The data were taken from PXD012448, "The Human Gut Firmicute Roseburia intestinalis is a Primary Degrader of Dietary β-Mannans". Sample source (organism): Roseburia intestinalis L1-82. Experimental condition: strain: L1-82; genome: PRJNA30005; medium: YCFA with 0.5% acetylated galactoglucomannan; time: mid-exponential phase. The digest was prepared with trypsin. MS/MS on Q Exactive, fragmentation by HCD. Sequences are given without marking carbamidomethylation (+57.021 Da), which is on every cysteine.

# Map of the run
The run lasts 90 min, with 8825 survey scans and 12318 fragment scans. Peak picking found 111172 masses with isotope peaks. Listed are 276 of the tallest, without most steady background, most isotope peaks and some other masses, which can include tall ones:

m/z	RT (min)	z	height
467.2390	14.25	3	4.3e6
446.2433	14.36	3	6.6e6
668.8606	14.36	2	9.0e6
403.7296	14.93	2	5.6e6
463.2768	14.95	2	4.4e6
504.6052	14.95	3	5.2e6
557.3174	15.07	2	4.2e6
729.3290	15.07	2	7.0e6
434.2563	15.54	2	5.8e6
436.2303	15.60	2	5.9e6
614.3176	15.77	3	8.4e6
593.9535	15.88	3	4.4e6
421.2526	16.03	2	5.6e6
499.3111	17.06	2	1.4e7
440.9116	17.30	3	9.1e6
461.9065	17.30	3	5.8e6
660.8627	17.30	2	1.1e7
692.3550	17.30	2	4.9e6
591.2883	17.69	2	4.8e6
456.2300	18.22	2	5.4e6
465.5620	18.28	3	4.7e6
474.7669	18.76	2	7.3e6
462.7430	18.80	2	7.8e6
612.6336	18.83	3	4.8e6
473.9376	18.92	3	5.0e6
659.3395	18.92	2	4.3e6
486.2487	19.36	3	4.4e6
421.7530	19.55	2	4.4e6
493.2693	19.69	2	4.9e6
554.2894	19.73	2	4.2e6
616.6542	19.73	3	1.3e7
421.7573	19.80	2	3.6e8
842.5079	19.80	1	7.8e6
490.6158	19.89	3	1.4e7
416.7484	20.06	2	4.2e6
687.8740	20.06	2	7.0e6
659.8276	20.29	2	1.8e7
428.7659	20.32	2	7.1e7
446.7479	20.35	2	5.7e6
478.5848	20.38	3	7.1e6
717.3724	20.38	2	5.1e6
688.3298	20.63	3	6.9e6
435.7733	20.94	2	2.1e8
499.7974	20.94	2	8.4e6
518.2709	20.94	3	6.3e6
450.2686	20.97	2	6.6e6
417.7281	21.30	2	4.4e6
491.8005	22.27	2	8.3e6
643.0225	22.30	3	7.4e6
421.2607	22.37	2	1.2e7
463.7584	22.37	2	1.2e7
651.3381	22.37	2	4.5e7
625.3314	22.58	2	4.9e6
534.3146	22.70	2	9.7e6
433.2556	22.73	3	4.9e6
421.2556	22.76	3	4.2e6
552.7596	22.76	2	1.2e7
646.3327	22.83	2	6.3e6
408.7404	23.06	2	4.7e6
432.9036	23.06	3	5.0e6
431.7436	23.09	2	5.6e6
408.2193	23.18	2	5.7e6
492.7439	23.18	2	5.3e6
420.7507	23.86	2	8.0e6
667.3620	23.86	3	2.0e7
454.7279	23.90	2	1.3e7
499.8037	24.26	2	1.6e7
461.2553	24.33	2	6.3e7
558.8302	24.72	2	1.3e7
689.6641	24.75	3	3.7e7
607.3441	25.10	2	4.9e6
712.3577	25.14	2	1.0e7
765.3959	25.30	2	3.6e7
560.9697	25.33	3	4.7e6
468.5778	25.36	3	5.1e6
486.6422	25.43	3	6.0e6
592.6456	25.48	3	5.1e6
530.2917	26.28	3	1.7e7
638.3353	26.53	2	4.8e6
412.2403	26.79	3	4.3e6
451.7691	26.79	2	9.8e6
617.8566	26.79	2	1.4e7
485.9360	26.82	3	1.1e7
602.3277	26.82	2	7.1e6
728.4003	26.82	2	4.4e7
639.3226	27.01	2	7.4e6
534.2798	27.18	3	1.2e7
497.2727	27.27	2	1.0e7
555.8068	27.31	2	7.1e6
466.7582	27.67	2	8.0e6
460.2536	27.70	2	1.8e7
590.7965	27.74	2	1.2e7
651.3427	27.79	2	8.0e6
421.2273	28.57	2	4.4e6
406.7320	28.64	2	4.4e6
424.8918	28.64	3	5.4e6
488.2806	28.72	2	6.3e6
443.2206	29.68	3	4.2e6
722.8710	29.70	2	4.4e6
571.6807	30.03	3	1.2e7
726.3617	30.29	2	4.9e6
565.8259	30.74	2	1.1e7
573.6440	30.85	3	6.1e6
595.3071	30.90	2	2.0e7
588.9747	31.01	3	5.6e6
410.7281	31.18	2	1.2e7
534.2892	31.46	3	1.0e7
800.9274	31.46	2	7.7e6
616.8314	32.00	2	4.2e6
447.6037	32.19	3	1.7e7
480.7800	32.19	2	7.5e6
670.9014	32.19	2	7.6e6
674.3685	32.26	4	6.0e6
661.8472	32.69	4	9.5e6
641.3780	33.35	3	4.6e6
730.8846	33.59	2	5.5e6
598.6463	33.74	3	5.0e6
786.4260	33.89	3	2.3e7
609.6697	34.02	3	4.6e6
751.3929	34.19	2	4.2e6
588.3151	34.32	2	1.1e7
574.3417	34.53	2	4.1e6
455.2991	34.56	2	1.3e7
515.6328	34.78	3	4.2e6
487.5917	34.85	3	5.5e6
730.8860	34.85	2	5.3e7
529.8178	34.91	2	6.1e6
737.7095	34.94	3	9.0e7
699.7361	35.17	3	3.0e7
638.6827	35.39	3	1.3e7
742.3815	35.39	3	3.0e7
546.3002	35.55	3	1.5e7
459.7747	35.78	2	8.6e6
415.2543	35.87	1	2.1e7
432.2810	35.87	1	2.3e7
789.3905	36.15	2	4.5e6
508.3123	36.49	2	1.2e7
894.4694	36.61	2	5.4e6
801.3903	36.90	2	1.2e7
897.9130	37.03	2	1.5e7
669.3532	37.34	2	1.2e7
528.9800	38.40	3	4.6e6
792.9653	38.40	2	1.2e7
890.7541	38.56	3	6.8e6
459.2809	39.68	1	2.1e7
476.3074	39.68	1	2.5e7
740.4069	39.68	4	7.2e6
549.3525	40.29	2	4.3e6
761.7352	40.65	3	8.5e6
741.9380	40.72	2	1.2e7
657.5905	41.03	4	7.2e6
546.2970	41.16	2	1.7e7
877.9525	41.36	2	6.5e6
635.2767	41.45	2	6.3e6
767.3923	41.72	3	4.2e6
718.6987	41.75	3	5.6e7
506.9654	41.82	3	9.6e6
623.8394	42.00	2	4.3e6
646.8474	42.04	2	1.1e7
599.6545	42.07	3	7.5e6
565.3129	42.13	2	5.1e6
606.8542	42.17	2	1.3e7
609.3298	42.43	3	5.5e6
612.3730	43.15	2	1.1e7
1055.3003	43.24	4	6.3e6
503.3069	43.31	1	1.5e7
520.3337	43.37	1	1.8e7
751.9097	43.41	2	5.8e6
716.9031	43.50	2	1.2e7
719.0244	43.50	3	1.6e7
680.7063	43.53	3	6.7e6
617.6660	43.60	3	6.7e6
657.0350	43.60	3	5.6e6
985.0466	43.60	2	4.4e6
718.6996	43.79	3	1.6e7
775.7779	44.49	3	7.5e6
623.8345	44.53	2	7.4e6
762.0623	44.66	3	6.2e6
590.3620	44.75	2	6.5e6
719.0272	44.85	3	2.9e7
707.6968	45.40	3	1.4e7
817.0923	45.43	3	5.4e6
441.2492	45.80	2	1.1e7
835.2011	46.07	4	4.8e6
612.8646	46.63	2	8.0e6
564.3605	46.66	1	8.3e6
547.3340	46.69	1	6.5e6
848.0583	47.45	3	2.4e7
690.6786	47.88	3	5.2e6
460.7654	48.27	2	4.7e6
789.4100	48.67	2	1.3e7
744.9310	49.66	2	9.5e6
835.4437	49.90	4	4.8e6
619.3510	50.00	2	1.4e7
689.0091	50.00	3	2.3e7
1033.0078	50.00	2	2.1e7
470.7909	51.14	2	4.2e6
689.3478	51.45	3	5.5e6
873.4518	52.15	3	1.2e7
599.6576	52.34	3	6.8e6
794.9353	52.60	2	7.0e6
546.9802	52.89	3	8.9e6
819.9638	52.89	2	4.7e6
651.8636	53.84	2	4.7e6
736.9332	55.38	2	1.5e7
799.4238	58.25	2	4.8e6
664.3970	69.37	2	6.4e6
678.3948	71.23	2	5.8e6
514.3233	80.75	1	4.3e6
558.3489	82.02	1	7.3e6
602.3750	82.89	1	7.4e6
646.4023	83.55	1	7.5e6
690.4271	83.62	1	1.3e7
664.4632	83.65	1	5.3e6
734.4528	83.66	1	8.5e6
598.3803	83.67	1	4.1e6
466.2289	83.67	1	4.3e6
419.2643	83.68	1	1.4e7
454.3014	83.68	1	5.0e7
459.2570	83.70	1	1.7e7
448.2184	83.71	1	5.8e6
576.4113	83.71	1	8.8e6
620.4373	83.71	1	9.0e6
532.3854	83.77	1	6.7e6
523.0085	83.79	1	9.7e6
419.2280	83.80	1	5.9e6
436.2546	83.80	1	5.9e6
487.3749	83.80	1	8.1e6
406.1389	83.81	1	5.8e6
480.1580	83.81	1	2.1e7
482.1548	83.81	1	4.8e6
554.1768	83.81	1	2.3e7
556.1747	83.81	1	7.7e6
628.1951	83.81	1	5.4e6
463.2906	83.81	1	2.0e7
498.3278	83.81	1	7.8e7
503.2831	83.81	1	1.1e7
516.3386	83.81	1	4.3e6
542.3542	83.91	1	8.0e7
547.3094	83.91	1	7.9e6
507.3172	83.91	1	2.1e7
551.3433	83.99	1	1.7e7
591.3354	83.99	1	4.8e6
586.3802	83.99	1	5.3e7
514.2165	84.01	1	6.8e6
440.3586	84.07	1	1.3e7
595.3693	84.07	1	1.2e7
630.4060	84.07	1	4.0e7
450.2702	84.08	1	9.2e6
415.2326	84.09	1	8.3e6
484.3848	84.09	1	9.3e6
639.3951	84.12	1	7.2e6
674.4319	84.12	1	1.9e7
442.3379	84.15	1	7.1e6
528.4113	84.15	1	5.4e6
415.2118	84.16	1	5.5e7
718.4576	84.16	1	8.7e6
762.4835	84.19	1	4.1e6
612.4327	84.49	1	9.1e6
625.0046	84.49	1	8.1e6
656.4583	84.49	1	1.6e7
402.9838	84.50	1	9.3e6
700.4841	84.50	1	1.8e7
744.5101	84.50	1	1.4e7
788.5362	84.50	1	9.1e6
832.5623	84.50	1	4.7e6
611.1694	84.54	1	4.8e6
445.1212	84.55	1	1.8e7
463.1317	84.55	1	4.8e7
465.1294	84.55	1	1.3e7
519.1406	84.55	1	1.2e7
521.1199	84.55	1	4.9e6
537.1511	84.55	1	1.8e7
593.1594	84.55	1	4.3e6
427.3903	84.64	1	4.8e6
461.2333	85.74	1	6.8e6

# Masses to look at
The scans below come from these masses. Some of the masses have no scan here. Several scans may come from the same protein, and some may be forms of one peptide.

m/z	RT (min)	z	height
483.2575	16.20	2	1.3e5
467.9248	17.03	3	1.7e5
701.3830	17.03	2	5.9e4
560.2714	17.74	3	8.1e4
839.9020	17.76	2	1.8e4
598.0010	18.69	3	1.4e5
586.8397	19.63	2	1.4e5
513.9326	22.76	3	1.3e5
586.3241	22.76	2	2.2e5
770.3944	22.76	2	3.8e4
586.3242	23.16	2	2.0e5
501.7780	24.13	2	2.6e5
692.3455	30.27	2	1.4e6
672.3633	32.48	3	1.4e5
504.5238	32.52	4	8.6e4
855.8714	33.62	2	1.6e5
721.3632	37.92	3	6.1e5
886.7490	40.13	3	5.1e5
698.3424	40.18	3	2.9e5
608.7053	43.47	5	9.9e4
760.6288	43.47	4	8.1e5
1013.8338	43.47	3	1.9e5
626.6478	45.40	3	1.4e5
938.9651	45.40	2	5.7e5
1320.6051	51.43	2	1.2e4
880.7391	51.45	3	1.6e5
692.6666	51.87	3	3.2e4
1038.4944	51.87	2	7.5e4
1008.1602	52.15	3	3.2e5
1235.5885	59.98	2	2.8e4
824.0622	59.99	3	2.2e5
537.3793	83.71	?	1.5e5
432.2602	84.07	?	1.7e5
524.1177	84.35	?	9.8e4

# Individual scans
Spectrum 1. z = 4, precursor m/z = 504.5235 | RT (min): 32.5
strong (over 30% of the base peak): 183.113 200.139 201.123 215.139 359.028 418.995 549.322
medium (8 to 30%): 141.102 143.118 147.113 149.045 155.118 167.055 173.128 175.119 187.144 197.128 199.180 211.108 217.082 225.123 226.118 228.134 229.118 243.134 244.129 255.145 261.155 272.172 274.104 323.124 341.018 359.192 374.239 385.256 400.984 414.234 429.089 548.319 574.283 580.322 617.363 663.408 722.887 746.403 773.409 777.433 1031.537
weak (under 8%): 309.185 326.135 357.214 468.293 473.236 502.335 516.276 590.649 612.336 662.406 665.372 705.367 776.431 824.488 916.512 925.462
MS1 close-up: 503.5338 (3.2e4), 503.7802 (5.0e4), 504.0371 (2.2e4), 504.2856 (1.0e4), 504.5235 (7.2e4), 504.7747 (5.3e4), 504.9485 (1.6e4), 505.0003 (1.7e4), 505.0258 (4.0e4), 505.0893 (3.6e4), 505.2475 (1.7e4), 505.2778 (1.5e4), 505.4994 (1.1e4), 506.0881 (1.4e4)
Peak identities:
147.113 y1 +K
261.155 y2 +N
374.239 y3 +L
502.335 y4 +K
617.363 y5 +D
309.185 y5^2+
746.403 y6 +E
916.512 y8 +AV
1031.537 y9 +D
516.276 y9^2+
580.322 y10^2+ +K
665.372 y12^2+ +GI
722.887 y13^2+ +D
773.409 y14^2+ +T
228.134 b2 +NI
244.129 y2-NH3
357.214 y3-NH3
414.234 y7-H2O^2+
211.108 b2-NH3
200.139 a2
274.104 internal TDG
Proposed peptide: NIELTDGIKDAVEDKLNK (0.99)
Protein: Ribosome hibernation promoting factor (raiA, C7G8P2)

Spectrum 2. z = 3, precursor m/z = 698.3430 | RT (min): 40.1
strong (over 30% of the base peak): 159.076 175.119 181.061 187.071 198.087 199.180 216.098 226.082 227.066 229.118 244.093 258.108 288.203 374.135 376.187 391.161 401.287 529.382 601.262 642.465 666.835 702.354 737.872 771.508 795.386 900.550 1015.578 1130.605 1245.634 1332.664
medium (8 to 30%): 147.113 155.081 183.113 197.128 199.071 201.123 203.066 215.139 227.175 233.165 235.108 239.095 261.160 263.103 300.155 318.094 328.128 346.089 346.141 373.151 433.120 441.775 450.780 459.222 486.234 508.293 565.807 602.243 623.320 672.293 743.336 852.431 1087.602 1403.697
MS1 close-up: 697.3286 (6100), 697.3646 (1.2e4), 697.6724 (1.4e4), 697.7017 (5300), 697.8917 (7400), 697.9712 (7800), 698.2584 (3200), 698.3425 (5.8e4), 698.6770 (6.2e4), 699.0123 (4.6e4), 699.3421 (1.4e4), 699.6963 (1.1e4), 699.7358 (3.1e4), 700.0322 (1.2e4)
Peak identities:
175.119 y1 +R
288.203 y2 +I
401.287 y3 +I
529.382 y4 +K
642.465 y5 +I
771.508 y6 +E
900.550 y7 +E
450.780 y7^2+
1015.578 y8 +D
508.293 y8^2+
1130.605 y9 +D
565.807 y9^2+
1245.634 y10 +D
623.320 y10^2+
1332.664 y11 +S
666.835 y11^2+
1403.697 y12 +A
702.354 y12^2+
737.872 y13^2+ +A
795.386 y14^2+ +D
244.093 b2 +QD
391.161 b3 +F
441.775 y7-H2O^2+
226.082 b2-H2O
227.066 b2-NH3
373.151 b3-H2O
374.135 b3-NH3
486.234 b4-H2O
601.262 b5-H2O
602.243 b5-NH3
672.293 b6-H2O
743.336 b7-H2O
216.098 a2
159.076 internal AS
187.071 internal DA
199.180 internal II-CO
201.123 internal LD-CO
203.066 internal SD
227.175 internal II
229.118 internal LD
233.165 internal FL-CO
235.108 internal DF-CO
258.108 internal DAA
261.160 internal FL
263.103 internal DF
300.155 internal LDA
318.094 internal SDD
346.089 internal DDD
376.187 internal DFL
433.120 internal SDDD
Proposed peptide: QDFLDAASDDDEEIKIIR (0.99)
Protein: Ribosome hibernation promoting factor (raiA, C7G8P2)

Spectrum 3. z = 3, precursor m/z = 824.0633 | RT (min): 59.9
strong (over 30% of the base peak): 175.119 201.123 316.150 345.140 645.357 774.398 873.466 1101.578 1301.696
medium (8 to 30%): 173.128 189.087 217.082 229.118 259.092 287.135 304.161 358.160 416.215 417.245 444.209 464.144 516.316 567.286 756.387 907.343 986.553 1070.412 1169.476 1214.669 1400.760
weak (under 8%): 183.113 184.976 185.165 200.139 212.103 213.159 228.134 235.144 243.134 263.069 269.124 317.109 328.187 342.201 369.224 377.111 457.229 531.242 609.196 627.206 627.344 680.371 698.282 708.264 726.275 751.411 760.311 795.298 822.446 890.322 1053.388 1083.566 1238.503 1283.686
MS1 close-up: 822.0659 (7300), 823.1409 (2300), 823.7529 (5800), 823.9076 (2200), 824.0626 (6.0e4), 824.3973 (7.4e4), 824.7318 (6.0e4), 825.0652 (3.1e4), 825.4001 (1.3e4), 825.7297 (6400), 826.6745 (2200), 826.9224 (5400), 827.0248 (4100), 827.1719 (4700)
Peak identities:
175.119 y1 +R
304.161 y2 +E
417.245 y3 +I
516.316 y4 +V
645.357 y5 +E
774.398 y6 +E
873.466 y7 +V
986.553 y8 +L
1101.578 y9 +D
1214.669 y10 +I
1301.696 y11 +S
1400.760 y12 +V
217.082 b2 +SE
345.140 b3 +Q
444.209 b4 +V
531.242 b5 +S
760.311 b7 +ND
907.343 b8 +M[Oxidation]
1070.412 b9 +Y
1169.476 b10 +V
287.135 y2-NH3
627.344 y5-H2O
756.387 y6-H2O
1083.566 y9-H2O
1283.686 y11-H2O
890.322 b8-NH3
1053.388 b9-NH3
1238.503 b11-H2O
189.087 a2
416.215 a4
173.128 internal SI-CO
183.113 internal SI-H2O
185.165 internal LV-CO
200.139 internal QV-CO
201.123 internal SI
213.159 internal LV
228.134 internal QV
229.118 internal ID
243.134 internal IE
259.092 internal EE
263.069 internal DM[Oxidation]
316.150 internal SID
317.109 internal SND
328.187 internal DLV
342.201 internal IDL
358.160 internal VEE
377.111 internal NDM[Oxidation]
457.229 internal DLVE
464.144 internal SNDM[Oxidation]
Proposed peptide: SEQVSNDM[Oxidation]YVSIDLVEEVIER (0.99)
Protein: Ribosome hibernation promoting factor (raiA, C7G8P2)

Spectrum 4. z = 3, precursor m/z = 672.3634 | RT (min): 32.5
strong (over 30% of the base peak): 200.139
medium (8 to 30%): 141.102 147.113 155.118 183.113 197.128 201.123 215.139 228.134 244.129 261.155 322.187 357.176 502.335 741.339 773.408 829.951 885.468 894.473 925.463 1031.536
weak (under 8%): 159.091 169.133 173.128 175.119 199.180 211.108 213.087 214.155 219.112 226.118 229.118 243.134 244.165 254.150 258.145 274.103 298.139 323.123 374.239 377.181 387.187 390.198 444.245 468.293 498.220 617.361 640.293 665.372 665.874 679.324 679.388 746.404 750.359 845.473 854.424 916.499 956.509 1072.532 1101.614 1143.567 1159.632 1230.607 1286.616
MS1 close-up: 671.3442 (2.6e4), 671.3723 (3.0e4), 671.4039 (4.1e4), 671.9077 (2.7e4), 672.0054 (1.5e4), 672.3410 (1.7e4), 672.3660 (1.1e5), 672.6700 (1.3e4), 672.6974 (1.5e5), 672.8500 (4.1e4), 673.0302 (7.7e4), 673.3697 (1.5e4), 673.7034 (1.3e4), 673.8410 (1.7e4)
Same neutral mass as scan 1, at another charge and at about the same time. Recurring here: scan 1's y2, y3, y4, y5, y6, y9, y12^2+ and y14^2+.
Peak identities:
147.113 y1 +K
261.155 y2 +N
374.239 y3 +L
502.335 y4 +K
617.361 y5 +D
746.404 y6 +E
845.473 y7 +V
1031.536 y9 +DA
1159.632 y10 +K
665.372 y12^2+ +GI
773.408 y14^2+ +TD
829.951 y15^2+ +L
894.473 y16^2+ +E
228.134 b2 +NI
357.176 b3 +E
244.129 y2-NH3
885.468 y16-H2O^2+
211.108 b2-NH3
200.139 a2
197.128 internal LT-H2O
201.123 internal VE-CO
215.139 internal LT
229.118 internal VE
243.134 internal IE
274.103 internal TDG
387.187 internal LTDG
665.874 y12^2+ 13C
Proposed peptide: NIELTDGIKDAVEDKLNK (0.99)
Protein: Ribosome hibernation promoting factor (raiA, C7G8P2)

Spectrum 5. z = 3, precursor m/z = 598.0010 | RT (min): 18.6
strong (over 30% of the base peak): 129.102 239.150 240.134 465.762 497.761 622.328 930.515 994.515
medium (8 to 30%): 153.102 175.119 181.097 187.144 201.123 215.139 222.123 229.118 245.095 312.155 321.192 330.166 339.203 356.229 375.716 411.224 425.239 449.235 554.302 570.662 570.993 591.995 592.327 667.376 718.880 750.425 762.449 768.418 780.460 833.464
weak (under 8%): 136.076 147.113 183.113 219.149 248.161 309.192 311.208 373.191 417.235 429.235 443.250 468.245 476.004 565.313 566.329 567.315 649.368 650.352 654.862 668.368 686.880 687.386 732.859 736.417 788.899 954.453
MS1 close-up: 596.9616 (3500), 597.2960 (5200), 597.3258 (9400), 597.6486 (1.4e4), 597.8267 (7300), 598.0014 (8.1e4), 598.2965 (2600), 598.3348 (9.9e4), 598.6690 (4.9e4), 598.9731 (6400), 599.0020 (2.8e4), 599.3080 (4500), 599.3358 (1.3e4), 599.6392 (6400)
Peak identities:
175.119 y1 +R
565.313 y4 +NYI
622.328 y5 +G
750.425 y6 +K
375.716 y6^2+
449.235 y7^2+ +M[Oxidation]
994.515 y8 +P
497.761 y8^2+
554.302 y9^2+ +I
718.880 y12^2+ +EVT
768.418 y13^2+ +V
356.229 b3 +QKV
833.464 y7-CH4SO
417.235 y7-CH4SO^2+
930.515 y8-CH4SO
465.762 y8-CH4SO^2+
686.880 y12-CH4SO^2+
736.417 y13-CH4SO^2+
239.150 b2-H2O
240.134 b2-NH3
339.203 b3-NH3
468.245 b4-NH3
566.329 b5-H2O
567.315 b5-NH3
667.376 b6-H2O
668.368 b6-NH3
780.460 b7-H2O
591.995 parent-H2O^3+
592.327 parent-NH3^3+
183.113 internal VT-H2O
187.144 internal TI-CO
201.123 internal VT
215.139 internal TI
229.118 internal VE
245.095 internal PM[Oxidation]
312.155 internal EVT-H2O
330.166 internal EVT
373.191 internal PM[Oxidation]K
429.235 internal VEVT
443.250 internal EVTI
136.076 imm. Y
687.386 y12-CH4SO^2+ 13C
Proposed peptide: QKVEVTIPM[Oxidation]KGNYIR (0.99)
Protein: Ribosome hibernation promoting factor (raiA, C7G8P2)

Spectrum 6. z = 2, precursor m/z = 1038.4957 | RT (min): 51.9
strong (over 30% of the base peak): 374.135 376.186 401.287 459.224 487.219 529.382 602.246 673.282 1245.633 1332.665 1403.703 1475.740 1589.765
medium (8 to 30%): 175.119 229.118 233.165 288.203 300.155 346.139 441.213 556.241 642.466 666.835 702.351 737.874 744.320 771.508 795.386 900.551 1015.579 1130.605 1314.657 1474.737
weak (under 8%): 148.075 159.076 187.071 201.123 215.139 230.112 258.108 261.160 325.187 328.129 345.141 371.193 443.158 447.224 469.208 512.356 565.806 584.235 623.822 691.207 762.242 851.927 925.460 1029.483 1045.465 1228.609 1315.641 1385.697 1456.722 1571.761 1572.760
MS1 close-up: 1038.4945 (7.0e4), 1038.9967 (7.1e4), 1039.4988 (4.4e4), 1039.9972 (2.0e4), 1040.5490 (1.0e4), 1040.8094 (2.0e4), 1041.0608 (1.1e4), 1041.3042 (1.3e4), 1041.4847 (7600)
Against scan 2, the neutral mass is about 17.03 Da lighter. Recurring here: scan 2's y9^2+, y10, y11, y11^2+, y12, y12^2+, y13^2+ and y14^2+. Shifted by that mass: scan 2's b3 to 374.135.
Peak identities:
175.119 y1 +R
288.203 y2 +I
401.287 y3 +I
529.382 y4 +K
642.466 y5 +I
771.508 y6 +E
900.551 y7 +E
1015.579 y8 +D
1130.605 y9 +D
565.806 y9^2+
1245.633 y10 +D
1332.665 y11 +S
666.835 y11^2+
1403.703 y12 +A
702.351 y12^2+
1474.737 y13 +A
737.874 y13^2+
1589.765 y14 +D
795.386 y14^2+
851.927 y15^2+ +L
925.460 y16^2+ +F
374.135 b3 +[Gln->pyro-Glu]-QDF
487.219 b4 +L
602.246 b5 +D
673.282 b6 +A
744.320 b7 +A
512.356 y4-NH3
1228.609 y10-NH3
1314.657 y11-H2O
1315.641 y11-NH3
1385.697 y12-H2O
1456.722 y13-H2O
1571.761 y14-H2O
469.208 b4-H2O
584.235 b5-H2O
346.139 a3
459.224 a4
1029.483 parent-H2O^2+
159.076 internal AS
187.071 internal DA
201.123 internal LD-CO
229.118 internal LD
230.112 internal AAS
233.165 internal FL-CO
258.108 internal DAA
261.160 internal FL
300.155 internal LDA
345.141 internal DAAS
371.193 internal LDAA
376.186 internal DFL
447.224 internal FLDA
1475.740 y13 13C
1572.760 y14-H2O 13C
Proposed peptide: [Gln->pyro-Glu]-QDFLDAASDDDEEIKIIR (0.99)
Protein: Ribosome hibernation promoting factor (raiA, C7G8P2)

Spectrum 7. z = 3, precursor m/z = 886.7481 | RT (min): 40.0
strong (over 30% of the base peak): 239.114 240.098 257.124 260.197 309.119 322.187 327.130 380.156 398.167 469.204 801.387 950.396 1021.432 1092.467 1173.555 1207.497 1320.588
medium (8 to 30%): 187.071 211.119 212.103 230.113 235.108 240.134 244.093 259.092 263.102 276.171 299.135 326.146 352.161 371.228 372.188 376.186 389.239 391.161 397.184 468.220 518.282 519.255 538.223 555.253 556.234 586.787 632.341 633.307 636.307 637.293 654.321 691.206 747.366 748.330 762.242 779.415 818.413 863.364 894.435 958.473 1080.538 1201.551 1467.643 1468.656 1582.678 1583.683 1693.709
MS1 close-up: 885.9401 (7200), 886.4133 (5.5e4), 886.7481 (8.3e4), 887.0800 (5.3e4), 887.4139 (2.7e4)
Peak identities:
260.197 y2 +IK
389.239 y3 +E
518.282 y4 +E
633.307 y5 +D
748.330 y6 +D
863.364 y7 +D
950.396 y8 +S
1021.432 y9 +A
1092.467 y10 +A
1207.497 y11 +D
1320.588 y12 +L
1467.643 y13 +F
1582.678 y14 +D
257.124 b2 +QQ
371.228 y3-H2O
538.223 y10-NH3^2+
1693.709 y15-NH3
239.114 b2-H2O
240.098 b2-NH3
326.146 b3-H2O
327.130 b3-NH3
397.184 b4-H2O
398.167 b4-NH3
468.220 b5-H2O
469.204 b5-NH3
555.253 b6-H2O
556.234 b6-NH3
654.321 b7-H2O
801.387 b8-H2O
1173.555 b11-NH3
586.787 b11-H2O^2+
187.071 internal DA
212.103 internal SAA-H2O
230.113 internal SAA
235.108 internal DF-CO
244.093 internal QD
259.092 internal EE
263.102 internal DF
276.171 internal FK
372.188 internal KQD
376.186 internal DFL
391.161 internal QDF
519.255 internal FKQD
1468.656 y13 13C
1583.683 y14 13C
Proposed peptide: QQSAASVFKQDFLDAASDDDEEIK isolated at M+1 (0.95)
Protein: Ribosome hibernation promoting factor (raiA, C7G8P2)

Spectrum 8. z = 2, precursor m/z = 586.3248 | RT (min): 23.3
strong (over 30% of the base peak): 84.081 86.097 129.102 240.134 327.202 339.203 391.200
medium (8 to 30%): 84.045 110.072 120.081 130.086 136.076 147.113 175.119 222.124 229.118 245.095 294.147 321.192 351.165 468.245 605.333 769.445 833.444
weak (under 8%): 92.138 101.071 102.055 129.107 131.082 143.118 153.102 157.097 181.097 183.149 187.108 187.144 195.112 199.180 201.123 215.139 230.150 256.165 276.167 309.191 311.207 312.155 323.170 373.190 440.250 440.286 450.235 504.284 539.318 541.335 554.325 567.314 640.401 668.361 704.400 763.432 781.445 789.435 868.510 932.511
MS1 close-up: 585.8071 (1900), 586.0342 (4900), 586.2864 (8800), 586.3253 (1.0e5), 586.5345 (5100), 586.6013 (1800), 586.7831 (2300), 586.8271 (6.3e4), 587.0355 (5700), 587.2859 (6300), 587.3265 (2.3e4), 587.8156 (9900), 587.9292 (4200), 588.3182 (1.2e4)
Peak identities:
147.113 y1 +K
294.147 y2 +M[Oxidation]
391.200 y3 +P
504.284 y4 +I
605.333 y5 +T
704.400 y6 +V
833.444 y7 +E
932.511 y8 +V
240.134 b2 +[Gln->pyro-Glu]-QK
339.203 b3 +V
468.245 b4 +E
567.314 b5 +V
668.361 b6 +T
781.445 b7 +I
129.102 y1-H2O
130.086 y1-NH3
230.150 y2-CH4SO
327.202 y3-CH4SO
373.190 y3-H2O
440.286 y4-CH4SO
541.335 y5-CH4SO
640.401 y6-CH4SO
769.445 y7-CH4SO
868.510 y8-CH4SO
222.124 b2-H2O
321.192 b3-H2O
450.235 b4-H2O
763.432 b7-H2O
84.045 a1
311.207 a3
440.250 a4
539.318 a5
554.325 parent-CH4SO^2+
187.144 internal TI-CO
201.123 internal VT
215.139 internal TI
229.118 internal VE
245.095 internal PM[Oxidation]
84.081 imm. K-NH3
86.097 imm. L/I
101.071 imm. Q
102.055 imm. E
Proposed peptide: [Gln->pyro-Glu]-QKVEVTIPM[Oxidation]K (0.99)
Protein: Ribosome hibernation promoting factor (raiA, C7G8P2)

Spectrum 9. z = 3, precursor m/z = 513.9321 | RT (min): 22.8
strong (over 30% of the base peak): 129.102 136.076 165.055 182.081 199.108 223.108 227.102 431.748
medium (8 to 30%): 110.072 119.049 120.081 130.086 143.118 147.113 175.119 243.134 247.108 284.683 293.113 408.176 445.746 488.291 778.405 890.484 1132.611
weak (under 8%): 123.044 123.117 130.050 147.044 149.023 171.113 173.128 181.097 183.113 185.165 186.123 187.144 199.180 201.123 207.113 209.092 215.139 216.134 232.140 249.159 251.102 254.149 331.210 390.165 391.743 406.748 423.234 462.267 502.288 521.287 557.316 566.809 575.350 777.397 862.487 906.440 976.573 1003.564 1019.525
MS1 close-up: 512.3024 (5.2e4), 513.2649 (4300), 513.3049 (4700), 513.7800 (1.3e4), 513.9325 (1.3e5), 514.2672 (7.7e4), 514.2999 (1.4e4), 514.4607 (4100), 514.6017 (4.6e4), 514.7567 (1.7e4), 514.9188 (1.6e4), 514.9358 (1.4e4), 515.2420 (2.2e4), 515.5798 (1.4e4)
Peak identities:
182.081 y1 +Y
408.176 y3 +PE
557.316 b5
777.397 b7 +YG
890.484 b8 +L
445.746 b8^2+
1003.564 b9 +I
502.288 b9^2+
1132.611 b10 +E
566.809 b10^2+
293.113 y2-H2O
390.165 y3-H2O
862.487 a8
136.076 imm. Y
Proposed peptide: RKGNTYGLIEPEY (0.99)
Protein: Ribosome hibernation promoting factor (raiA, C7G8P2)

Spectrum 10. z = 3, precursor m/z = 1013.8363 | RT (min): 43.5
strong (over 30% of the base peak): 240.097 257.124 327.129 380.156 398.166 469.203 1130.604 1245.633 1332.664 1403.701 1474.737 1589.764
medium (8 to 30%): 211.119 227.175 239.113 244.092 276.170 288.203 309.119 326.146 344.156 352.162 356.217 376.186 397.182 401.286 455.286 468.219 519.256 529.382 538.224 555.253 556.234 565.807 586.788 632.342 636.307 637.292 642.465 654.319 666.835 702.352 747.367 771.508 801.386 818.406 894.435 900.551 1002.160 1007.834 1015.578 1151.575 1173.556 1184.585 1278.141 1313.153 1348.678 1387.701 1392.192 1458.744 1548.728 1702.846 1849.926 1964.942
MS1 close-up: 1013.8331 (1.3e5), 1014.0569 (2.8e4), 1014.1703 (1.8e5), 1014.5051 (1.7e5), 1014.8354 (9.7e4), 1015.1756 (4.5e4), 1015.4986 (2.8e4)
Relative to scan 2, this peptide measures about 946.48 Da heavier. Recurring here: that scan's y8, y9, y9^2+, y10, y11, y11^2+, y12 and y12^2+.
Peak identities:
288.203 y2 +IR
401.286 y3 +I
529.382 y4 +K
642.465 y5 +I
771.508 y6 +E
900.551 y7 +E
1015.578 y8 +D
1130.604 y9 +D
565.807 y9^2+
1245.633 y10 +D
1332.664 y11 +S
666.835 y11^2+
1403.701 y12 +A
702.352 y12^2+
1474.737 y13 +A
1589.764 y14 +D
1702.846 y15 +L
1849.926 y16 +F
1964.942 y17 +D
1184.585 y20^2+ +FKQ
1313.153 y23^2+ +ASV
1348.678 y24^2+ +A
1392.192 y25^2+ +S
257.124 b2 +QQ
344.156 b3 +S
239.113 b2-H2O
240.097 b2-NH3
326.146 b3-H2O
327.129 b3-NH3
397.182 b4-H2O
398.166 b4-NH3
468.219 b5-H2O
469.203 b5-NH3
555.253 b6-H2O
556.234 b6-NH3
654.319 b7-H2O
801.386 b8-H2O
1173.556 b11-NH3
586.788 b11-H2O^2+
1548.728 b14-NH3
1007.834 parent-H2O^3+
227.175 internal II
244.092 internal QD
276.170 internal FK
376.186 internal DFL
519.256 internal FKQD
Proposed peptide: QQSAASVFKQDFLDAASDDDEEIKIIR (0.99)
Protein: Ribosome hibernation promoting factor (raiA, C7G8P2)

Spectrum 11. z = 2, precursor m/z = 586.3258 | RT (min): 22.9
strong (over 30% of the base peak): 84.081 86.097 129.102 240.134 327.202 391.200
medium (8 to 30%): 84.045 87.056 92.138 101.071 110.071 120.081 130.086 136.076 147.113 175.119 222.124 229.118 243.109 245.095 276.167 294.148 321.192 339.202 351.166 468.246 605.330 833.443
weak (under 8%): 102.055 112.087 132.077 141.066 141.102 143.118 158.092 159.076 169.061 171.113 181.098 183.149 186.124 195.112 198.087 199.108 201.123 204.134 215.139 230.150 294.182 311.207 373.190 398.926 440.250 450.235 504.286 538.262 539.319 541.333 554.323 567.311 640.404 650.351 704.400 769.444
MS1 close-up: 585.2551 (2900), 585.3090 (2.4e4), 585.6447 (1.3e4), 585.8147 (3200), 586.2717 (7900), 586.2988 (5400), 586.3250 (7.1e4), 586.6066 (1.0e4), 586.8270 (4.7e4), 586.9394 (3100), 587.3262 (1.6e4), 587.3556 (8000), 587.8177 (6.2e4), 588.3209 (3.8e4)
The same precursor as scan 8 and at about the same time. Shared peaks include scan 8's b5, y1, y2, y3, y4, y5, y6 and y7.
Peak identities:
147.113 y1 +K
294.148 y2 +M[Oxidation]
391.200 y3 +P
504.286 y4 +I
605.330 y5 +T
704.400 y6 +V
833.443 y7 +E
240.134 b2 +[Gln->pyro-Glu]-QK
339.202 b3 +V
468.246 b4 +E
567.311 b5 +V
129.102 y1-H2O
130.086 y1-NH3
230.150 y2-CH4SO
327.202 y3-CH4SO
373.190 y3-H2O
541.333 y5-CH4SO
640.404 y6-CH4SO
769.444 y7-CH4SO
222.124 b2-H2O
321.192 b3-H2O
450.235 b4-H2O
650.351 b6-H2O
84.045 a1
311.207 a3
440.250 a4
539.319 a5
554.323 parent-CH4SO^2+
201.123 internal VT
215.139 internal TI
229.118 internal VE
245.095 internal PM[Oxidation]
84.081 imm. K-NH3
86.097 imm. L/I
101.071 imm. Q
102.055 imm. E
Proposed peptide: [Gln->pyro-Glu]-QKVEVTIPM[Oxidation]K (0.99)
Protein: Ribosome hibernation promoting factor (raiA, C7G8P2)

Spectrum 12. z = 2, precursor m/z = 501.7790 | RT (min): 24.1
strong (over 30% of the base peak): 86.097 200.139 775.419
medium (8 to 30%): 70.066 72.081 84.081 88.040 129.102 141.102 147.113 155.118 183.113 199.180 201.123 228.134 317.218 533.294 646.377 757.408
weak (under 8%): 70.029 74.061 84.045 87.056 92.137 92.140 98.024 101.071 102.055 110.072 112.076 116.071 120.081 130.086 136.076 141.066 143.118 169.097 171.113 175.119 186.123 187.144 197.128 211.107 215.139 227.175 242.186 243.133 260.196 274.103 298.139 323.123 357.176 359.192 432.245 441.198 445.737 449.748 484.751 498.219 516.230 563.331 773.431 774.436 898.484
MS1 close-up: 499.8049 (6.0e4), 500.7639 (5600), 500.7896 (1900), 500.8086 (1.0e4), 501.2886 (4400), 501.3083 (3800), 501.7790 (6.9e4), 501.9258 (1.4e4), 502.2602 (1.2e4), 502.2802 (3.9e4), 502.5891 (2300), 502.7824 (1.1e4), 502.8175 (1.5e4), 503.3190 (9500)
Against scan 4, this peptide measures about 1012.52 Da lighter. Recurring here: that scan's b2, b3 and y1.
Peak identities:
147.113 y1 +K
260.196 y2 +I
317.218 y3 +G
432.245 y4 +D
533.294 y5 +T
646.377 y6 +L
775.419 y7 +E
228.134 b2 +NI
357.176 b3 +E
129.102 y1-H2O
130.086 y1-NH3
242.186 y2-H2O
757.408 y7-H2O
211.107 b2-NH3
87.056 a1
200.139 a2
143.118 internal GI-CO
171.113 internal GI
187.144 internal LT-CO
197.128 internal LT-H2O
215.139 internal LT
243.133 internal IE
274.103 internal TDG
74.061 imm. T
84.045 imm. E-H2O
84.081 imm. K-NH3
86.097 imm. L/I
88.040 imm. D
102.055 imm. E
Proposed peptide: NIELTDGIK (0.99)
Protein: Ribosome hibernation promoting factor (raiA, C7G8P2)

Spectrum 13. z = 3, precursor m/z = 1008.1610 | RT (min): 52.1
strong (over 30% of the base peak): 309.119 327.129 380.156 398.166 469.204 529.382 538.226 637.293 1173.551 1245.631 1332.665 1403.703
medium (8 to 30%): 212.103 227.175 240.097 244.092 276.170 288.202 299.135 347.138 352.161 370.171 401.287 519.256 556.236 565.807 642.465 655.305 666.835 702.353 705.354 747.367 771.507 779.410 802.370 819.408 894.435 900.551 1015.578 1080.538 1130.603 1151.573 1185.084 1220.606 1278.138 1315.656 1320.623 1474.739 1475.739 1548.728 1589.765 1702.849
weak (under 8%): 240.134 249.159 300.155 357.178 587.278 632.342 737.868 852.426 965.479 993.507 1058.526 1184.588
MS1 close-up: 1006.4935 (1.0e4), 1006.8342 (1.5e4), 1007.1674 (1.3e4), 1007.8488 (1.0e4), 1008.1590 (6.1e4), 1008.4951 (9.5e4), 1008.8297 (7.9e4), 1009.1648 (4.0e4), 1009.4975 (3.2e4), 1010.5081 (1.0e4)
Compared with scan 10, the neutral mass is about 17.03 Da lighter. Recurring here: scan 10's y11, y11^2+, y12, y12^2+, y13, y14, y15 and y20^2+. Shifted by that mass: scan 10's b2 to 240.097, b3 to 327.129.
Peak identities:
288.202 y2 +IR
401.287 y3 +I
529.382 y4 +K
642.465 y5 +I
771.507 y6 +E
900.551 y7 +E
1015.578 y8 +D
1130.603 y9 +D
565.807 y9^2+
1245.631 y10 +D
1332.665 y11 +S
666.835 y11^2+
1403.703 y12 +A
702.353 y12^2+
1474.739 y13 +A
737.868 y13^2+
1589.765 y14 +D
1702.849 y15 +L
1184.588 y20^2+
240.097 b2 +[Gln->pyro-Glu]-QQ
327.129 b3 +S
398.166 b4 +A
469.204 b5 +A
556.236 b6 +S
655.305 b7 +V
802.370 b8 +F
1058.526 b10 +KQ
1173.551 b11 +D
587.278 b11^2+
1320.623 b12 +F
1548.728 b14 +LD
309.119 b3-H2O
380.156 b4-H2O
538.226 b6-H2O
637.293 b7-H2O
212.103 a2
299.135 a3
370.171 a4
227.175 internal II
244.092 internal QD
276.170 internal FK
300.155 internal LDA
519.256 internal FKQD
1185.084 y20^2+ 13C
1475.739 y13 13C
Proposed peptide: [Gln->pyro-Glu]-QQSAASVFKQDFLDAASDDDEEIKIIR (0.99)
Protein: Ribosome hibernation promoting factor (raiA, C7G8P2)

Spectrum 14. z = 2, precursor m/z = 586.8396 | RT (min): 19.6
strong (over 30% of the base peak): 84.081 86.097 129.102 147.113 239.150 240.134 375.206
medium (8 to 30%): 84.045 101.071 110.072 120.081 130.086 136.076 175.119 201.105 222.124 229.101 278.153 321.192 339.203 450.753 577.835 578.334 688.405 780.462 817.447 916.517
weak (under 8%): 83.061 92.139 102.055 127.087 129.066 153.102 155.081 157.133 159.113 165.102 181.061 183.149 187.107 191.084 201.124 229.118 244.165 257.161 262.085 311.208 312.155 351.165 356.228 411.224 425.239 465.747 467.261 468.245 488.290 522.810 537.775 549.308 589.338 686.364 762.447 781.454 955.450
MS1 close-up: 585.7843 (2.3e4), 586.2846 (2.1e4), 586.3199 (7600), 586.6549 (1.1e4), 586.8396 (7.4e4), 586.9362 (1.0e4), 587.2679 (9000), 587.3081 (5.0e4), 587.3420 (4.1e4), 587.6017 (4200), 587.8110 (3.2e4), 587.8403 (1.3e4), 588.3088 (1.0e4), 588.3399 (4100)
Peak identities:
147.113 y1 +K
278.153 y2 +M
375.206 y3 +P
488.290 y4 +I
589.338 y5 +T
688.405 y6 +V
817.447 y7 +E
916.517 y8 +V
522.810 y9^2+ +K
257.161 b2 +QK
356.228 b3 +V
129.102 y1-H2O
130.086 y1-NH3
239.150 b2-H2O
240.134 b2-NH3
339.203 b3-NH3
467.261 b4-H2O
468.245 b4-NH3
780.462 b7-H2O
101.071 a1
577.835 parent-H2O^2+
201.105 internal PM-CO
201.124 internal VT
229.101 internal PM
229.118 internal VE
84.045 imm. E-H2O
84.081 imm. K-NH3
86.097 imm. L/I
102.055 imm. E
578.334 parent-H2O^2+ 13C
Proposed peptide: QKVEVTIPMK (0.99)
Protein: Ribosome hibernation promoting factor (raiA, C7G8P2)

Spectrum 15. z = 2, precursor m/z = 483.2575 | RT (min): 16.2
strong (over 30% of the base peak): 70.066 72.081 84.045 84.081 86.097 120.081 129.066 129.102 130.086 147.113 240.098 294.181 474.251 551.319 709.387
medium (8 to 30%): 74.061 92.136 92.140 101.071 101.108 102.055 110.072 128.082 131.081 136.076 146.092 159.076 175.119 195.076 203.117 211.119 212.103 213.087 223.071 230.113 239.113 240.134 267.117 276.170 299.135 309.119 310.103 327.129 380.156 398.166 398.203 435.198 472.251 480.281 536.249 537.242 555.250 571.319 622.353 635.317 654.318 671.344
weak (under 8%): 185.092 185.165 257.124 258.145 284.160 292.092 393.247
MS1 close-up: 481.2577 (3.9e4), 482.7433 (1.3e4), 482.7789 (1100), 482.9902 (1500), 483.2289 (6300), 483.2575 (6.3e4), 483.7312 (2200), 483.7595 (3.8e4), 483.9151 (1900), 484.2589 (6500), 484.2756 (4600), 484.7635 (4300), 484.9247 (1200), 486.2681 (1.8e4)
Peak identities:
147.113 y1 +K
294.181 y2 +F
393.247 y3 +V
480.281 y4 +S
551.319 y5 +A
622.353 y6 +A
709.387 y7 +S
257.124 b2 +QQ
129.102 y1-H2O
130.086 y1-NH3
276.170 y2-H2O
239.113 b2-H2O
240.098 b2-NH3
327.129 b3-NH3
398.166 b4-NH3
555.250 b6-H2O
654.318 b7-H2O
101.071 a1
474.251 parent-H2O^2+
131.081 internal SA-CO
159.076 internal SA
212.103 internal SAA-H2O
230.113 internal SAA
240.134 internal ASV-H2O
258.145 internal ASV
72.081 imm. V
84.045 imm. Q-NH3
84.081 imm. K-NH3
101.108 imm. K
120.081 imm. F
Proposed peptide: QQSAASVFK (0.99)
Protein: Ribosome hibernation promoting factor (raiA, C7G8P2)

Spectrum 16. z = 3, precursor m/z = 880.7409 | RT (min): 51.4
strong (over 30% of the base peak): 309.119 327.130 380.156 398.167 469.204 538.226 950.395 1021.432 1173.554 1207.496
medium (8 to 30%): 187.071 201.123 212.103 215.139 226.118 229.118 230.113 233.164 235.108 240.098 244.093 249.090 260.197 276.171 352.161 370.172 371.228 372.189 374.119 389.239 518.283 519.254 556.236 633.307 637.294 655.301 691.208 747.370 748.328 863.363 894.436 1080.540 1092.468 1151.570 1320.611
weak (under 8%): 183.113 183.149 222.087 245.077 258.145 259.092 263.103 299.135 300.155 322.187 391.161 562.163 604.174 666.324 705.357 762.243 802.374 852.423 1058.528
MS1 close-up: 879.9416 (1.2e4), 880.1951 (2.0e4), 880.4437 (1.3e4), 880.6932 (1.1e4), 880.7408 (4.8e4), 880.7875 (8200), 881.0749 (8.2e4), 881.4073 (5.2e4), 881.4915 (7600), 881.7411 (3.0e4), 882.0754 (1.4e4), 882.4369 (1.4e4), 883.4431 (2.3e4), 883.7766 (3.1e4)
Relative to scan 13, this peptide measures about 382.26 Da lighter. The peaks in common include scan 13's b4, b5, b6, b7, b8, b10, b11 and b12. Moved by the same mass: scan 13's y5 to 260.197 (y2 here), y6 to 389.239 (y3 here), y7 to 518.283 (y4 here), y8 to 633.307 (y5 here), y9 to 748.328 (y6 here).
Peak identities:
260.197 y2 +IK
389.239 y3 +E
518.283 y4 +E
633.307 y5 +D
748.328 y6 +D
863.363 y7 +D
950.395 y8 +S
1021.432 y9 +A
1092.468 y10 +A
1207.496 y11 +D
240.098 b2 +[Gln->pyro-Glu]-QQ
327.130 b3 +S
398.167 b4 +A
469.204 b5 +A
556.236 b6 +S
655.301 b7 +V
802.374 b8 +F
1058.528 b10 +KQ
1173.554 b11 +D
1320.611 b12 +F
371.228 y3-H2O
222.087 b2-H2O
309.119 b3-H2O
380.156 b4-H2O
538.226 b6-H2O
637.294 b7-H2O
212.103 a2
299.135 a3
370.172 a4
187.071 internal DA
201.123 internal LD-CO
229.118 internal LD
230.113 internal SAA
235.108 internal DF-CO
244.093 internal QD
245.077 internal DE
258.145 internal ASV
259.092 internal EE
263.103 internal DF
276.171 internal FK
300.155 internal LDA
372.189 internal KQD
374.119 internal DEE
391.161 internal QDF
519.254 internal FKQD
Proposed peptide: [Gln->pyro-Glu]-QQSAASVFKQDFLDAASDDDEEIK (0.99)
Protein: Ribosome hibernation promoting factor (raiA, C7G8P2)

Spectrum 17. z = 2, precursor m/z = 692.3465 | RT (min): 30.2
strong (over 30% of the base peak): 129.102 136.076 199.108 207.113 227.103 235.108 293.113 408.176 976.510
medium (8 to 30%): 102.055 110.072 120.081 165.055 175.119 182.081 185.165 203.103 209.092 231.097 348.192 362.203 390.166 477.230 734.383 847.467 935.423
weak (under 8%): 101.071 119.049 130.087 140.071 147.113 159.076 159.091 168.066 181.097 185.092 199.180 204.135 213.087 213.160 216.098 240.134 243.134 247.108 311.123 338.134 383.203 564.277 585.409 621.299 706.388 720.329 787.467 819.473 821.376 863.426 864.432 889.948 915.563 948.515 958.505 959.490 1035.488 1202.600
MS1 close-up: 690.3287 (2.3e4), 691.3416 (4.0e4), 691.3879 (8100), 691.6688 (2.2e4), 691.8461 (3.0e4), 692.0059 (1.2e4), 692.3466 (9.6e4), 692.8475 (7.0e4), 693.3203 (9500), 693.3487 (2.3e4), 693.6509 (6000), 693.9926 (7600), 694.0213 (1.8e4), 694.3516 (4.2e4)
Against scan 9, the neutral mass is about 156.10 Da lighter. Recurring here: that scan's y1 and y3. Shifted by that mass: scan 9's b7 to 621.299 (b6 here), b8 to 734.383 (b7 here), b9 to 847.467 (b8 here), b10 to 976.510 (b9 here).
Peak identities:
182.081 y1 +Y
311.123 y2 +E
408.176 y3 +P
564.277 b5
621.299 b6 +G
734.383 b7 +L
847.467 b8 +I
976.510 b9 +E
1202.600 b11 +PE
293.113 y2-H2O
390.166 y3-H2O
383.203 b4-H2O
958.505 b9-H2O
959.490 b9-NH3
706.388 a7
819.473 a8
948.515 a9
102.055 imm. E
136.076 imm. Y
Proposed peptide: KGNTYGLIEPEY (0.99)
Protein: Ribosome hibernation promoting factor (raiA, C7G8P2)

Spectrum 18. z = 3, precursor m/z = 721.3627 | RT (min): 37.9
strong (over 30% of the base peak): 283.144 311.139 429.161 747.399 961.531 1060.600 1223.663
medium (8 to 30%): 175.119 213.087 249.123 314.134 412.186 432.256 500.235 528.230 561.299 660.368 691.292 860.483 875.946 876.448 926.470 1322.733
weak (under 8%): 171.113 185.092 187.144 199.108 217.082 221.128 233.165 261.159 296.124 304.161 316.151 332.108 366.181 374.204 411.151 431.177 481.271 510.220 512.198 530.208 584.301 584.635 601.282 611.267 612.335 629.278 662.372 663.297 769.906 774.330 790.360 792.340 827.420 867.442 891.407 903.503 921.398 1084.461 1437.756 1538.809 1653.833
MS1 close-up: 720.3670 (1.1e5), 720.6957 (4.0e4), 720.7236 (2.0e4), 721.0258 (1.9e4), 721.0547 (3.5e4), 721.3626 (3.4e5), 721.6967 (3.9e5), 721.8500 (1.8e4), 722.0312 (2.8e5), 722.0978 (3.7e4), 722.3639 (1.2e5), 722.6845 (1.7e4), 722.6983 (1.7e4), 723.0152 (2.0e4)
Peak identities:
175.119 y1 +R
304.161 y2 +E
432.256 y3 +K
561.299 y4 +E
660.368 y5 +V
747.399 y6 +S
374.204 y6^2+
860.483 y7 +L
961.531 y8 +T
481.271 y8^2+
1060.600 y9 +V
1223.663 y10 +Y
612.335 y10^2+
1322.733 y11 +V
1437.756 y12 +D
1538.809 y13 +T
769.906 y13^2+
1653.833 y14 +D
827.420 y14^2+
875.946 y15^2+ +P
584.301 y15^3+
926.470 y16^2+ +T
311.139 b2 +YF
412.186 b3 +T
921.398 b8-H2O
1084.461 b9-H2O
283.144 a2
171.113 internal TP-CO
185.092 internal PD-CO
199.108 internal TP
213.087 internal PD
217.082 internal DT
221.128 internal FT-CO
249.123 internal FT
296.124 internal TPD-H2O
314.134 internal TPD
316.151 internal TDV
332.108 internal DTD
429.161 internal PDTD
431.177 internal DTDV
528.230 internal PDTDV
691.292 internal PDTDVY
584.635 y15^3+ 13C
876.448 y15^2+ 13C
Proposed peptide: YFTPDTDVYVTLSVEKER (0.99)
Protein: Ribosome hibernation promoting factor (raiA, C7G8P2)

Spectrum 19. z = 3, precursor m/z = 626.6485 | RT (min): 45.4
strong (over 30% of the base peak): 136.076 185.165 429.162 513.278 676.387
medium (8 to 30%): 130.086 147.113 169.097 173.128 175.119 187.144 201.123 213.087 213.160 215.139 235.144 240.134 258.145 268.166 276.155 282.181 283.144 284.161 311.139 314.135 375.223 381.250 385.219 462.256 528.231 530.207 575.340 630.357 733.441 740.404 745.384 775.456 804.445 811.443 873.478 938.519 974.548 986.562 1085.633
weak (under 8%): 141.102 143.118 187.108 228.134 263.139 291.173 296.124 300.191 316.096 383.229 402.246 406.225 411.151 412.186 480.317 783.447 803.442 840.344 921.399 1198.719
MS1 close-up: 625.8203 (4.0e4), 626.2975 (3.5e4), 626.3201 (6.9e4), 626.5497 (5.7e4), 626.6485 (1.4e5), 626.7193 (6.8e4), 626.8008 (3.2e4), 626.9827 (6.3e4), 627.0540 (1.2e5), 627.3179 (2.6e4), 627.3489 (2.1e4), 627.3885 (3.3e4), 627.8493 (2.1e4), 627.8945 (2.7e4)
Peak identities:
147.113 y1 +K
276.155 y2 +E
375.223 y3 +V
462.256 y4 +S
575.340 y5 +L
676.387 y6 +T
775.456 y7 +V
938.519 y8 +Y
311.139 b2 +YF
412.186 b3 +T
840.344 b7
130.086 y1-NH3
258.145 y2-H2O
921.399 b8-H2O
283.144 a2
282.181 internal LSV-H2O
296.124 internal TPD-H2O
300.191 internal LSV
314.135 internal TPD
429.162 internal PDTD
528.231 internal PDTDV
136.076 imm. Y
Proposed peptide: YFTPDTDVYVTLSVEK isolated at M+1 (0.99)
Protein: Ribosome hibernation promoting factor (raiA, C7G8P2)

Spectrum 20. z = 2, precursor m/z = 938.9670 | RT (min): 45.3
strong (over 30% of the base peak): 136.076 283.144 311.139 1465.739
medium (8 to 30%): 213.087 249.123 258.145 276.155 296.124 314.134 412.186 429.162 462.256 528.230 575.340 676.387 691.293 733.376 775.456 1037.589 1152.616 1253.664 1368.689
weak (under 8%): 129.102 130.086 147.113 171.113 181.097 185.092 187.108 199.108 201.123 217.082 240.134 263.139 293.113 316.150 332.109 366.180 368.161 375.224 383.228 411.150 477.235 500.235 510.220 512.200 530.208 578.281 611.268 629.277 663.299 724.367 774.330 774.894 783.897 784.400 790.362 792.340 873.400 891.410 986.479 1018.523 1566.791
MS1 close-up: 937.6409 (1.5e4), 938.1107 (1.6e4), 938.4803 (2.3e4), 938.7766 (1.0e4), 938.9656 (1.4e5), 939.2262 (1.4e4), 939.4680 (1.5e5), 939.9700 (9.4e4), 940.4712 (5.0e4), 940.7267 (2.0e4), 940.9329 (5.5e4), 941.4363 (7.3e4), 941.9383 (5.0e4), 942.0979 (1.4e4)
Compared with scan 18, the neutral mass is about 285.15 Da lighter. Shared peaks include that scan's b2 and b3. Shifted by that mass: scan 18's y3 to 147.113 (y1 here), y4 to 276.155 (y2 here), y5 to 375.224 (y3 here), y6 to 462.256 (y4 here), y7 to 575.340 (y5 here).
Peak identities:
147.113 y1 +K
276.155 y2 +E
375.224 y3 +V
462.256 y4 +S
575.340 y5 +L
676.387 y6 +T
775.456 y7 +V
1037.589 y9 +VY
1152.616 y10 +D
1253.664 y11 +T
1368.689 y12 +D
1465.739 y13 +P
733.376 y13^2+
1566.791 y14 +T
783.897 y14^2+
311.139 b2 +YF
412.186 b3 +T
129.102 y1-H2O
130.086 y1-NH3
258.145 y2-H2O
724.367 y13-H2O^2+
774.894 y14-H2O^2+
283.144 a2
171.113 internal TP-CO
181.097 internal TP-H2O
185.092 internal PD-CO
187.108 internal SV
199.108 internal TP
201.123 internal VT
213.087 internal PD
217.082 internal DT
249.123 internal FT
263.139 internal VY
296.124 internal TPD-H2O
314.134 internal TPD
316.150 internal TDV
332.109 internal DTD
429.162 internal PDTD
477.235 internal DVYV
528.230 internal PDTDV
691.293 internal PDTDVY
136.076 imm. Y
784.400 y14^2+ 13C
Proposed peptide: YFTPDTDVYVTLSVEK (0.99)
Protein: Ribosome hibernation promoting factor (raiA, C7G8P2)

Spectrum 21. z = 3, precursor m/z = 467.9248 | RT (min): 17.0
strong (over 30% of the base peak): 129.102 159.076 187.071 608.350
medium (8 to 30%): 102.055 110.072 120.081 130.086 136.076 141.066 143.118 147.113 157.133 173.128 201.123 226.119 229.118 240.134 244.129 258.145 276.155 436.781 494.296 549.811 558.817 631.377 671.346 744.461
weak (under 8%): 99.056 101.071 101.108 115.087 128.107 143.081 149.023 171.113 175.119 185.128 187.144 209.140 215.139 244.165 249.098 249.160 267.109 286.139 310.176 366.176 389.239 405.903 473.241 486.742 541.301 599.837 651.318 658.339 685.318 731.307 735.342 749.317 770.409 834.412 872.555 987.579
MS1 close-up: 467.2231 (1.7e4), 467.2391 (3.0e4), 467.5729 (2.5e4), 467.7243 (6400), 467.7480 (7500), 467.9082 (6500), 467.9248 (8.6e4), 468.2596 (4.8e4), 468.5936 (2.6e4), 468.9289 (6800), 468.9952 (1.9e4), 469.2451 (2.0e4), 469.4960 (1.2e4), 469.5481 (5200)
Peak identities:
147.113 y1 +K
276.155 y2 +E
389.239 y3 +L
631.377 y5 +NK
744.461 y6 +L
872.555 y7 +K
436.781 y7^2+
987.579 y8 +D
494.296 y8^2+
558.817 y9^2+ +E
608.350 y10^2+ +V
405.903 y10^3+
187.071 b2 +DA
286.139 b3 +V
129.102 y1-H2O
130.086 y1-NH3
549.811 y9-H2O^2+
599.837 y10-NH3^2+
159.076 a2
258.145 a3
143.118 internal AV-CO
171.113 internal AV
201.123 internal VE-CO
229.118 internal VE
244.129 internal DK
101.108 imm. K
102.055 imm. E
Proposed peptide: DAVEDKLNKLEK (0.99)
Protein: Ribosome hibernation promoting factor (raiA, C7G8P2)

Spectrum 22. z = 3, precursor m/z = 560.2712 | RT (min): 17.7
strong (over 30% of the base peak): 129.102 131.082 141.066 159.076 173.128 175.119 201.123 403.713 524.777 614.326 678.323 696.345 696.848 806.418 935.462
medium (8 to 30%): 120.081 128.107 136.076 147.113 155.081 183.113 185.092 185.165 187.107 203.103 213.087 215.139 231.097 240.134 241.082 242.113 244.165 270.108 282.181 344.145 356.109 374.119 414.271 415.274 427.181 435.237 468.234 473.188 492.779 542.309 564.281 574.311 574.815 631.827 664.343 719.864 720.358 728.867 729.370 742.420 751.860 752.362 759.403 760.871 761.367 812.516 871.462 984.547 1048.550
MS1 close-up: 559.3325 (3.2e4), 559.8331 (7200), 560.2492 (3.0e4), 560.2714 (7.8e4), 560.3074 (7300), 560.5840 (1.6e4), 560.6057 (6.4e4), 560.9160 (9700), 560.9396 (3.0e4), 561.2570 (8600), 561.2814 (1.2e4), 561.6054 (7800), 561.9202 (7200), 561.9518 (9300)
Peak identities:
175.119 y1 +R
435.237 y3 +M[Oxidation]I
564.281 y4 +E
678.323 y5 +N
806.418 y6 +K
403.713 y6^2+
935.462 y7 +E
468.234 y7^2+
1048.550 y8 +L
524.777 y8^2+
574.311 y9^2+ +V
631.827 y10^2+ +D
696.345 y11^2+ +E
760.871 y12^2+ +E
159.076 b2 +GT
614.326 y5-CH4SO
742.420 y6-CH4SO
871.462 y7-CH4SO
984.547 y8-CH4SO
492.779 y8-CH4SO^2+
542.309 y9-CH4SO^2+
664.343 y11-CH4SO^2+
728.867 y12-CH4SO^2+
751.860 y12-H2O^2+
141.066 b2-H2O
270.108 b3-H2O
131.082 a2
344.145 internal EDV
356.109 internal EED-H2O
374.119 internal EED
473.188 internal EEDV
574.815 y9^2+ 13C
696.848 y11^2+ 13C
729.370 y12-CH4SO^2+ 13C
752.362 y12-H2O^2+ 13C
761.367 y12^2+ 13C
Proposed peptide: GTEEDVLEKNEM[Oxidation]IR (0.99)
Protein: Uncharacterized protein (RIL182_01194, C7GE34)

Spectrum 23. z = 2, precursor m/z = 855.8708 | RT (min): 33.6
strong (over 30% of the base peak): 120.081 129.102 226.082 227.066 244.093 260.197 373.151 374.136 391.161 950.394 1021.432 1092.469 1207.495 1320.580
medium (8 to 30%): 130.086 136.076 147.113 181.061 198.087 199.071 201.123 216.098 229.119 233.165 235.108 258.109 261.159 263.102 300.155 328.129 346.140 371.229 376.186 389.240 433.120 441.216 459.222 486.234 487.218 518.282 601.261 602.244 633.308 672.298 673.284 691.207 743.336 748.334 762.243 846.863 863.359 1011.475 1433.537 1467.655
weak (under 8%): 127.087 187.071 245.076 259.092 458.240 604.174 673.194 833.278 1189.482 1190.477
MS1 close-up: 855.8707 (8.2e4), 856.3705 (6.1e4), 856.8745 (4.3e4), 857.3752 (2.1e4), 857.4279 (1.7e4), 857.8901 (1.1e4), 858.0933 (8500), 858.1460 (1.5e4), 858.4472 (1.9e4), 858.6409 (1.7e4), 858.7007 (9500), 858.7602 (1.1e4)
Compared with scan 2, this peptide measures about 382.28 Da lighter. Shared peaks include scan 2's b2 and b3. Moved by the same mass: that scan's y7 to 518.282 (y4 here), y8 to 633.308 (y5 here), y9 to 748.334 (y6 here), y10 to 863.359 (y7 here), y11 to 950.394 (y8 here).
Peak identities:
147.113 y1 +K
260.197 y2 +I
389.240 y3 +E
518.282 y4 +E
633.308 y5 +D
748.334 y6 +D
863.359 y7 +D
950.394 y8 +S
1021.432 y9 +A
1092.469 y10 +A
1207.495 y11 +D
1320.580 y12 +L
1467.655 y13 +F
244.093 b2 +QD
391.161 b3 +F
129.102 y1-H2O
130.086 y1-NH3
371.229 y3-H2O
1189.482 y11-H2O
1190.477 y11-NH3
226.082 b2-H2O
227.066 b2-NH3
373.151 b3-H2O
374.136 b3-NH3
486.234 b4-H2O
487.218 b4-NH3
601.261 b5-H2O
602.244 b5-NH3
672.298 b6-H2O
673.284 b6-NH3
743.336 b7-H2O
1433.537 b13-H2O
216.098 a2
846.863 parent-H2O^2+
187.071 internal DA
201.123 internal LD-CO
229.119 internal LD
233.165 internal FL-CO
235.108 internal DF-CO
245.076 internal DE
258.109 internal DAA
259.092 internal EE
261.159 internal FL
263.102 internal DF
300.155 internal LDA
376.186 internal DFL
433.120 internal SDDD
120.081 imm. F
Proposed peptide: QDFLDAASDDDEEIK (0.99)
Protein: Ribosome hibernation promoting factor (raiA, C7G8P2)

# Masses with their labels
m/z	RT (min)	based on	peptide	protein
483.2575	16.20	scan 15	QQSAASVFK	raiA
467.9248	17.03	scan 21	DAVEDKLNKLEK	raiA
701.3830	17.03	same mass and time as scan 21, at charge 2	DAVEDKLNKLEK	raiA
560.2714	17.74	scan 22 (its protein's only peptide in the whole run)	GTEEDVLEKNEM[Oxidation]IR	Uncharacterized protein (C7GE34) (rests on one peptide)
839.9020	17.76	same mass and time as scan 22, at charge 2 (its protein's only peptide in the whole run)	GTEEDVLEKNEM[Oxidation]IR	Uncharacterized protein (C7GE34) (rests on one peptide)
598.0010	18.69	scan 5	QKVEVTIPM[Oxidation]KGNYIR	raiA
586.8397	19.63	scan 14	QKVEVTIPMK	raiA
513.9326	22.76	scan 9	RKGNTYGLIEPEY	raiA
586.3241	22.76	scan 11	[Gln->pyro-Glu]-QKVEVTIPM[Oxidation]K	raiA
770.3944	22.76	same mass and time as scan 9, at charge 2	RKGNTYGLIEPEY	raiA
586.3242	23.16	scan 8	[Gln->pyro-Glu]-QKVEVTIPM[Oxidation]K	raiA
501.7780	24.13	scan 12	NIELTDGIK	raiA
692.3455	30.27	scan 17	KGNTYGLIEPEY	raiA
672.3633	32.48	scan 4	NIELTDGIKDAVEDKLNK	raiA
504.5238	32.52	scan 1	NIELTDGIKDAVEDKLNK	raiA
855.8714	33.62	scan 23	QDFLDAASDDDEEIK	raiA
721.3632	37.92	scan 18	YFTPDTDVYVTLSVEKER	raiA
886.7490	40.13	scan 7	QQSAASVFKQDFLDAASDDDEEIK isolated at M+1	raiA
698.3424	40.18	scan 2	QDFLDAASDDDEEIKIIR	raiA
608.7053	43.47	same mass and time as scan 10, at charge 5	QQSAASVFKQDFLDAASDDDEEIKIIR	raiA
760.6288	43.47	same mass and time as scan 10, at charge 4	QQSAASVFKQDFLDAASDDDEEIKIIR	raiA
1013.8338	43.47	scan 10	QQSAASVFKQDFLDAASDDDEEIKIIR	raiA
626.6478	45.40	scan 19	YFTPDTDVYVTLSVEK isolated at M+1	raiA
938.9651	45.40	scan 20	YFTPDTDVYVTLSVEK	raiA
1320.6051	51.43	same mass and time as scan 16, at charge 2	[Gln->pyro-Glu]-QQSAASVFKQDFLDAASDDDEEIK	raiA
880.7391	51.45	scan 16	[Gln->pyro-Glu]-QQSAASVFKQDFLDAASDDDEEIK	raiA
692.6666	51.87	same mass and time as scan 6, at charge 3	[Gln->pyro-Glu]-QDFLDAASDDDEEIKIIR	raiA
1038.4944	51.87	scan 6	[Gln->pyro-Glu]-QDFLDAASDDDEEIKIIR	raiA
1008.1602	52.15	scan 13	[Gln->pyro-Glu]-QQSAASVFKQDFLDAASDDDEEIKIIR	raiA
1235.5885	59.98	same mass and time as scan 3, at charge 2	SEQVSNDM[Oxidation]YVSIDLVEEVIER	raiA
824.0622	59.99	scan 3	SEQVSNDM[Oxidation]YVSIDLVEEVIER	raiA
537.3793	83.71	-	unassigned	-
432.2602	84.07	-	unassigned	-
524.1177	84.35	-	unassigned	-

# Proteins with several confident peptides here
- Scans 1, 2, 3, 4, 5, 6, 7, 8, 9, 10, 11, 12, 13, 14, 15, 16, 17, 18, 19, 20, 21 and 23: 15 peptides of Ribosome hibernation promoting factor (raiA, C7G8P2). These scans cover residues 9-83, 96-122 and 164-176 of its 176 residues.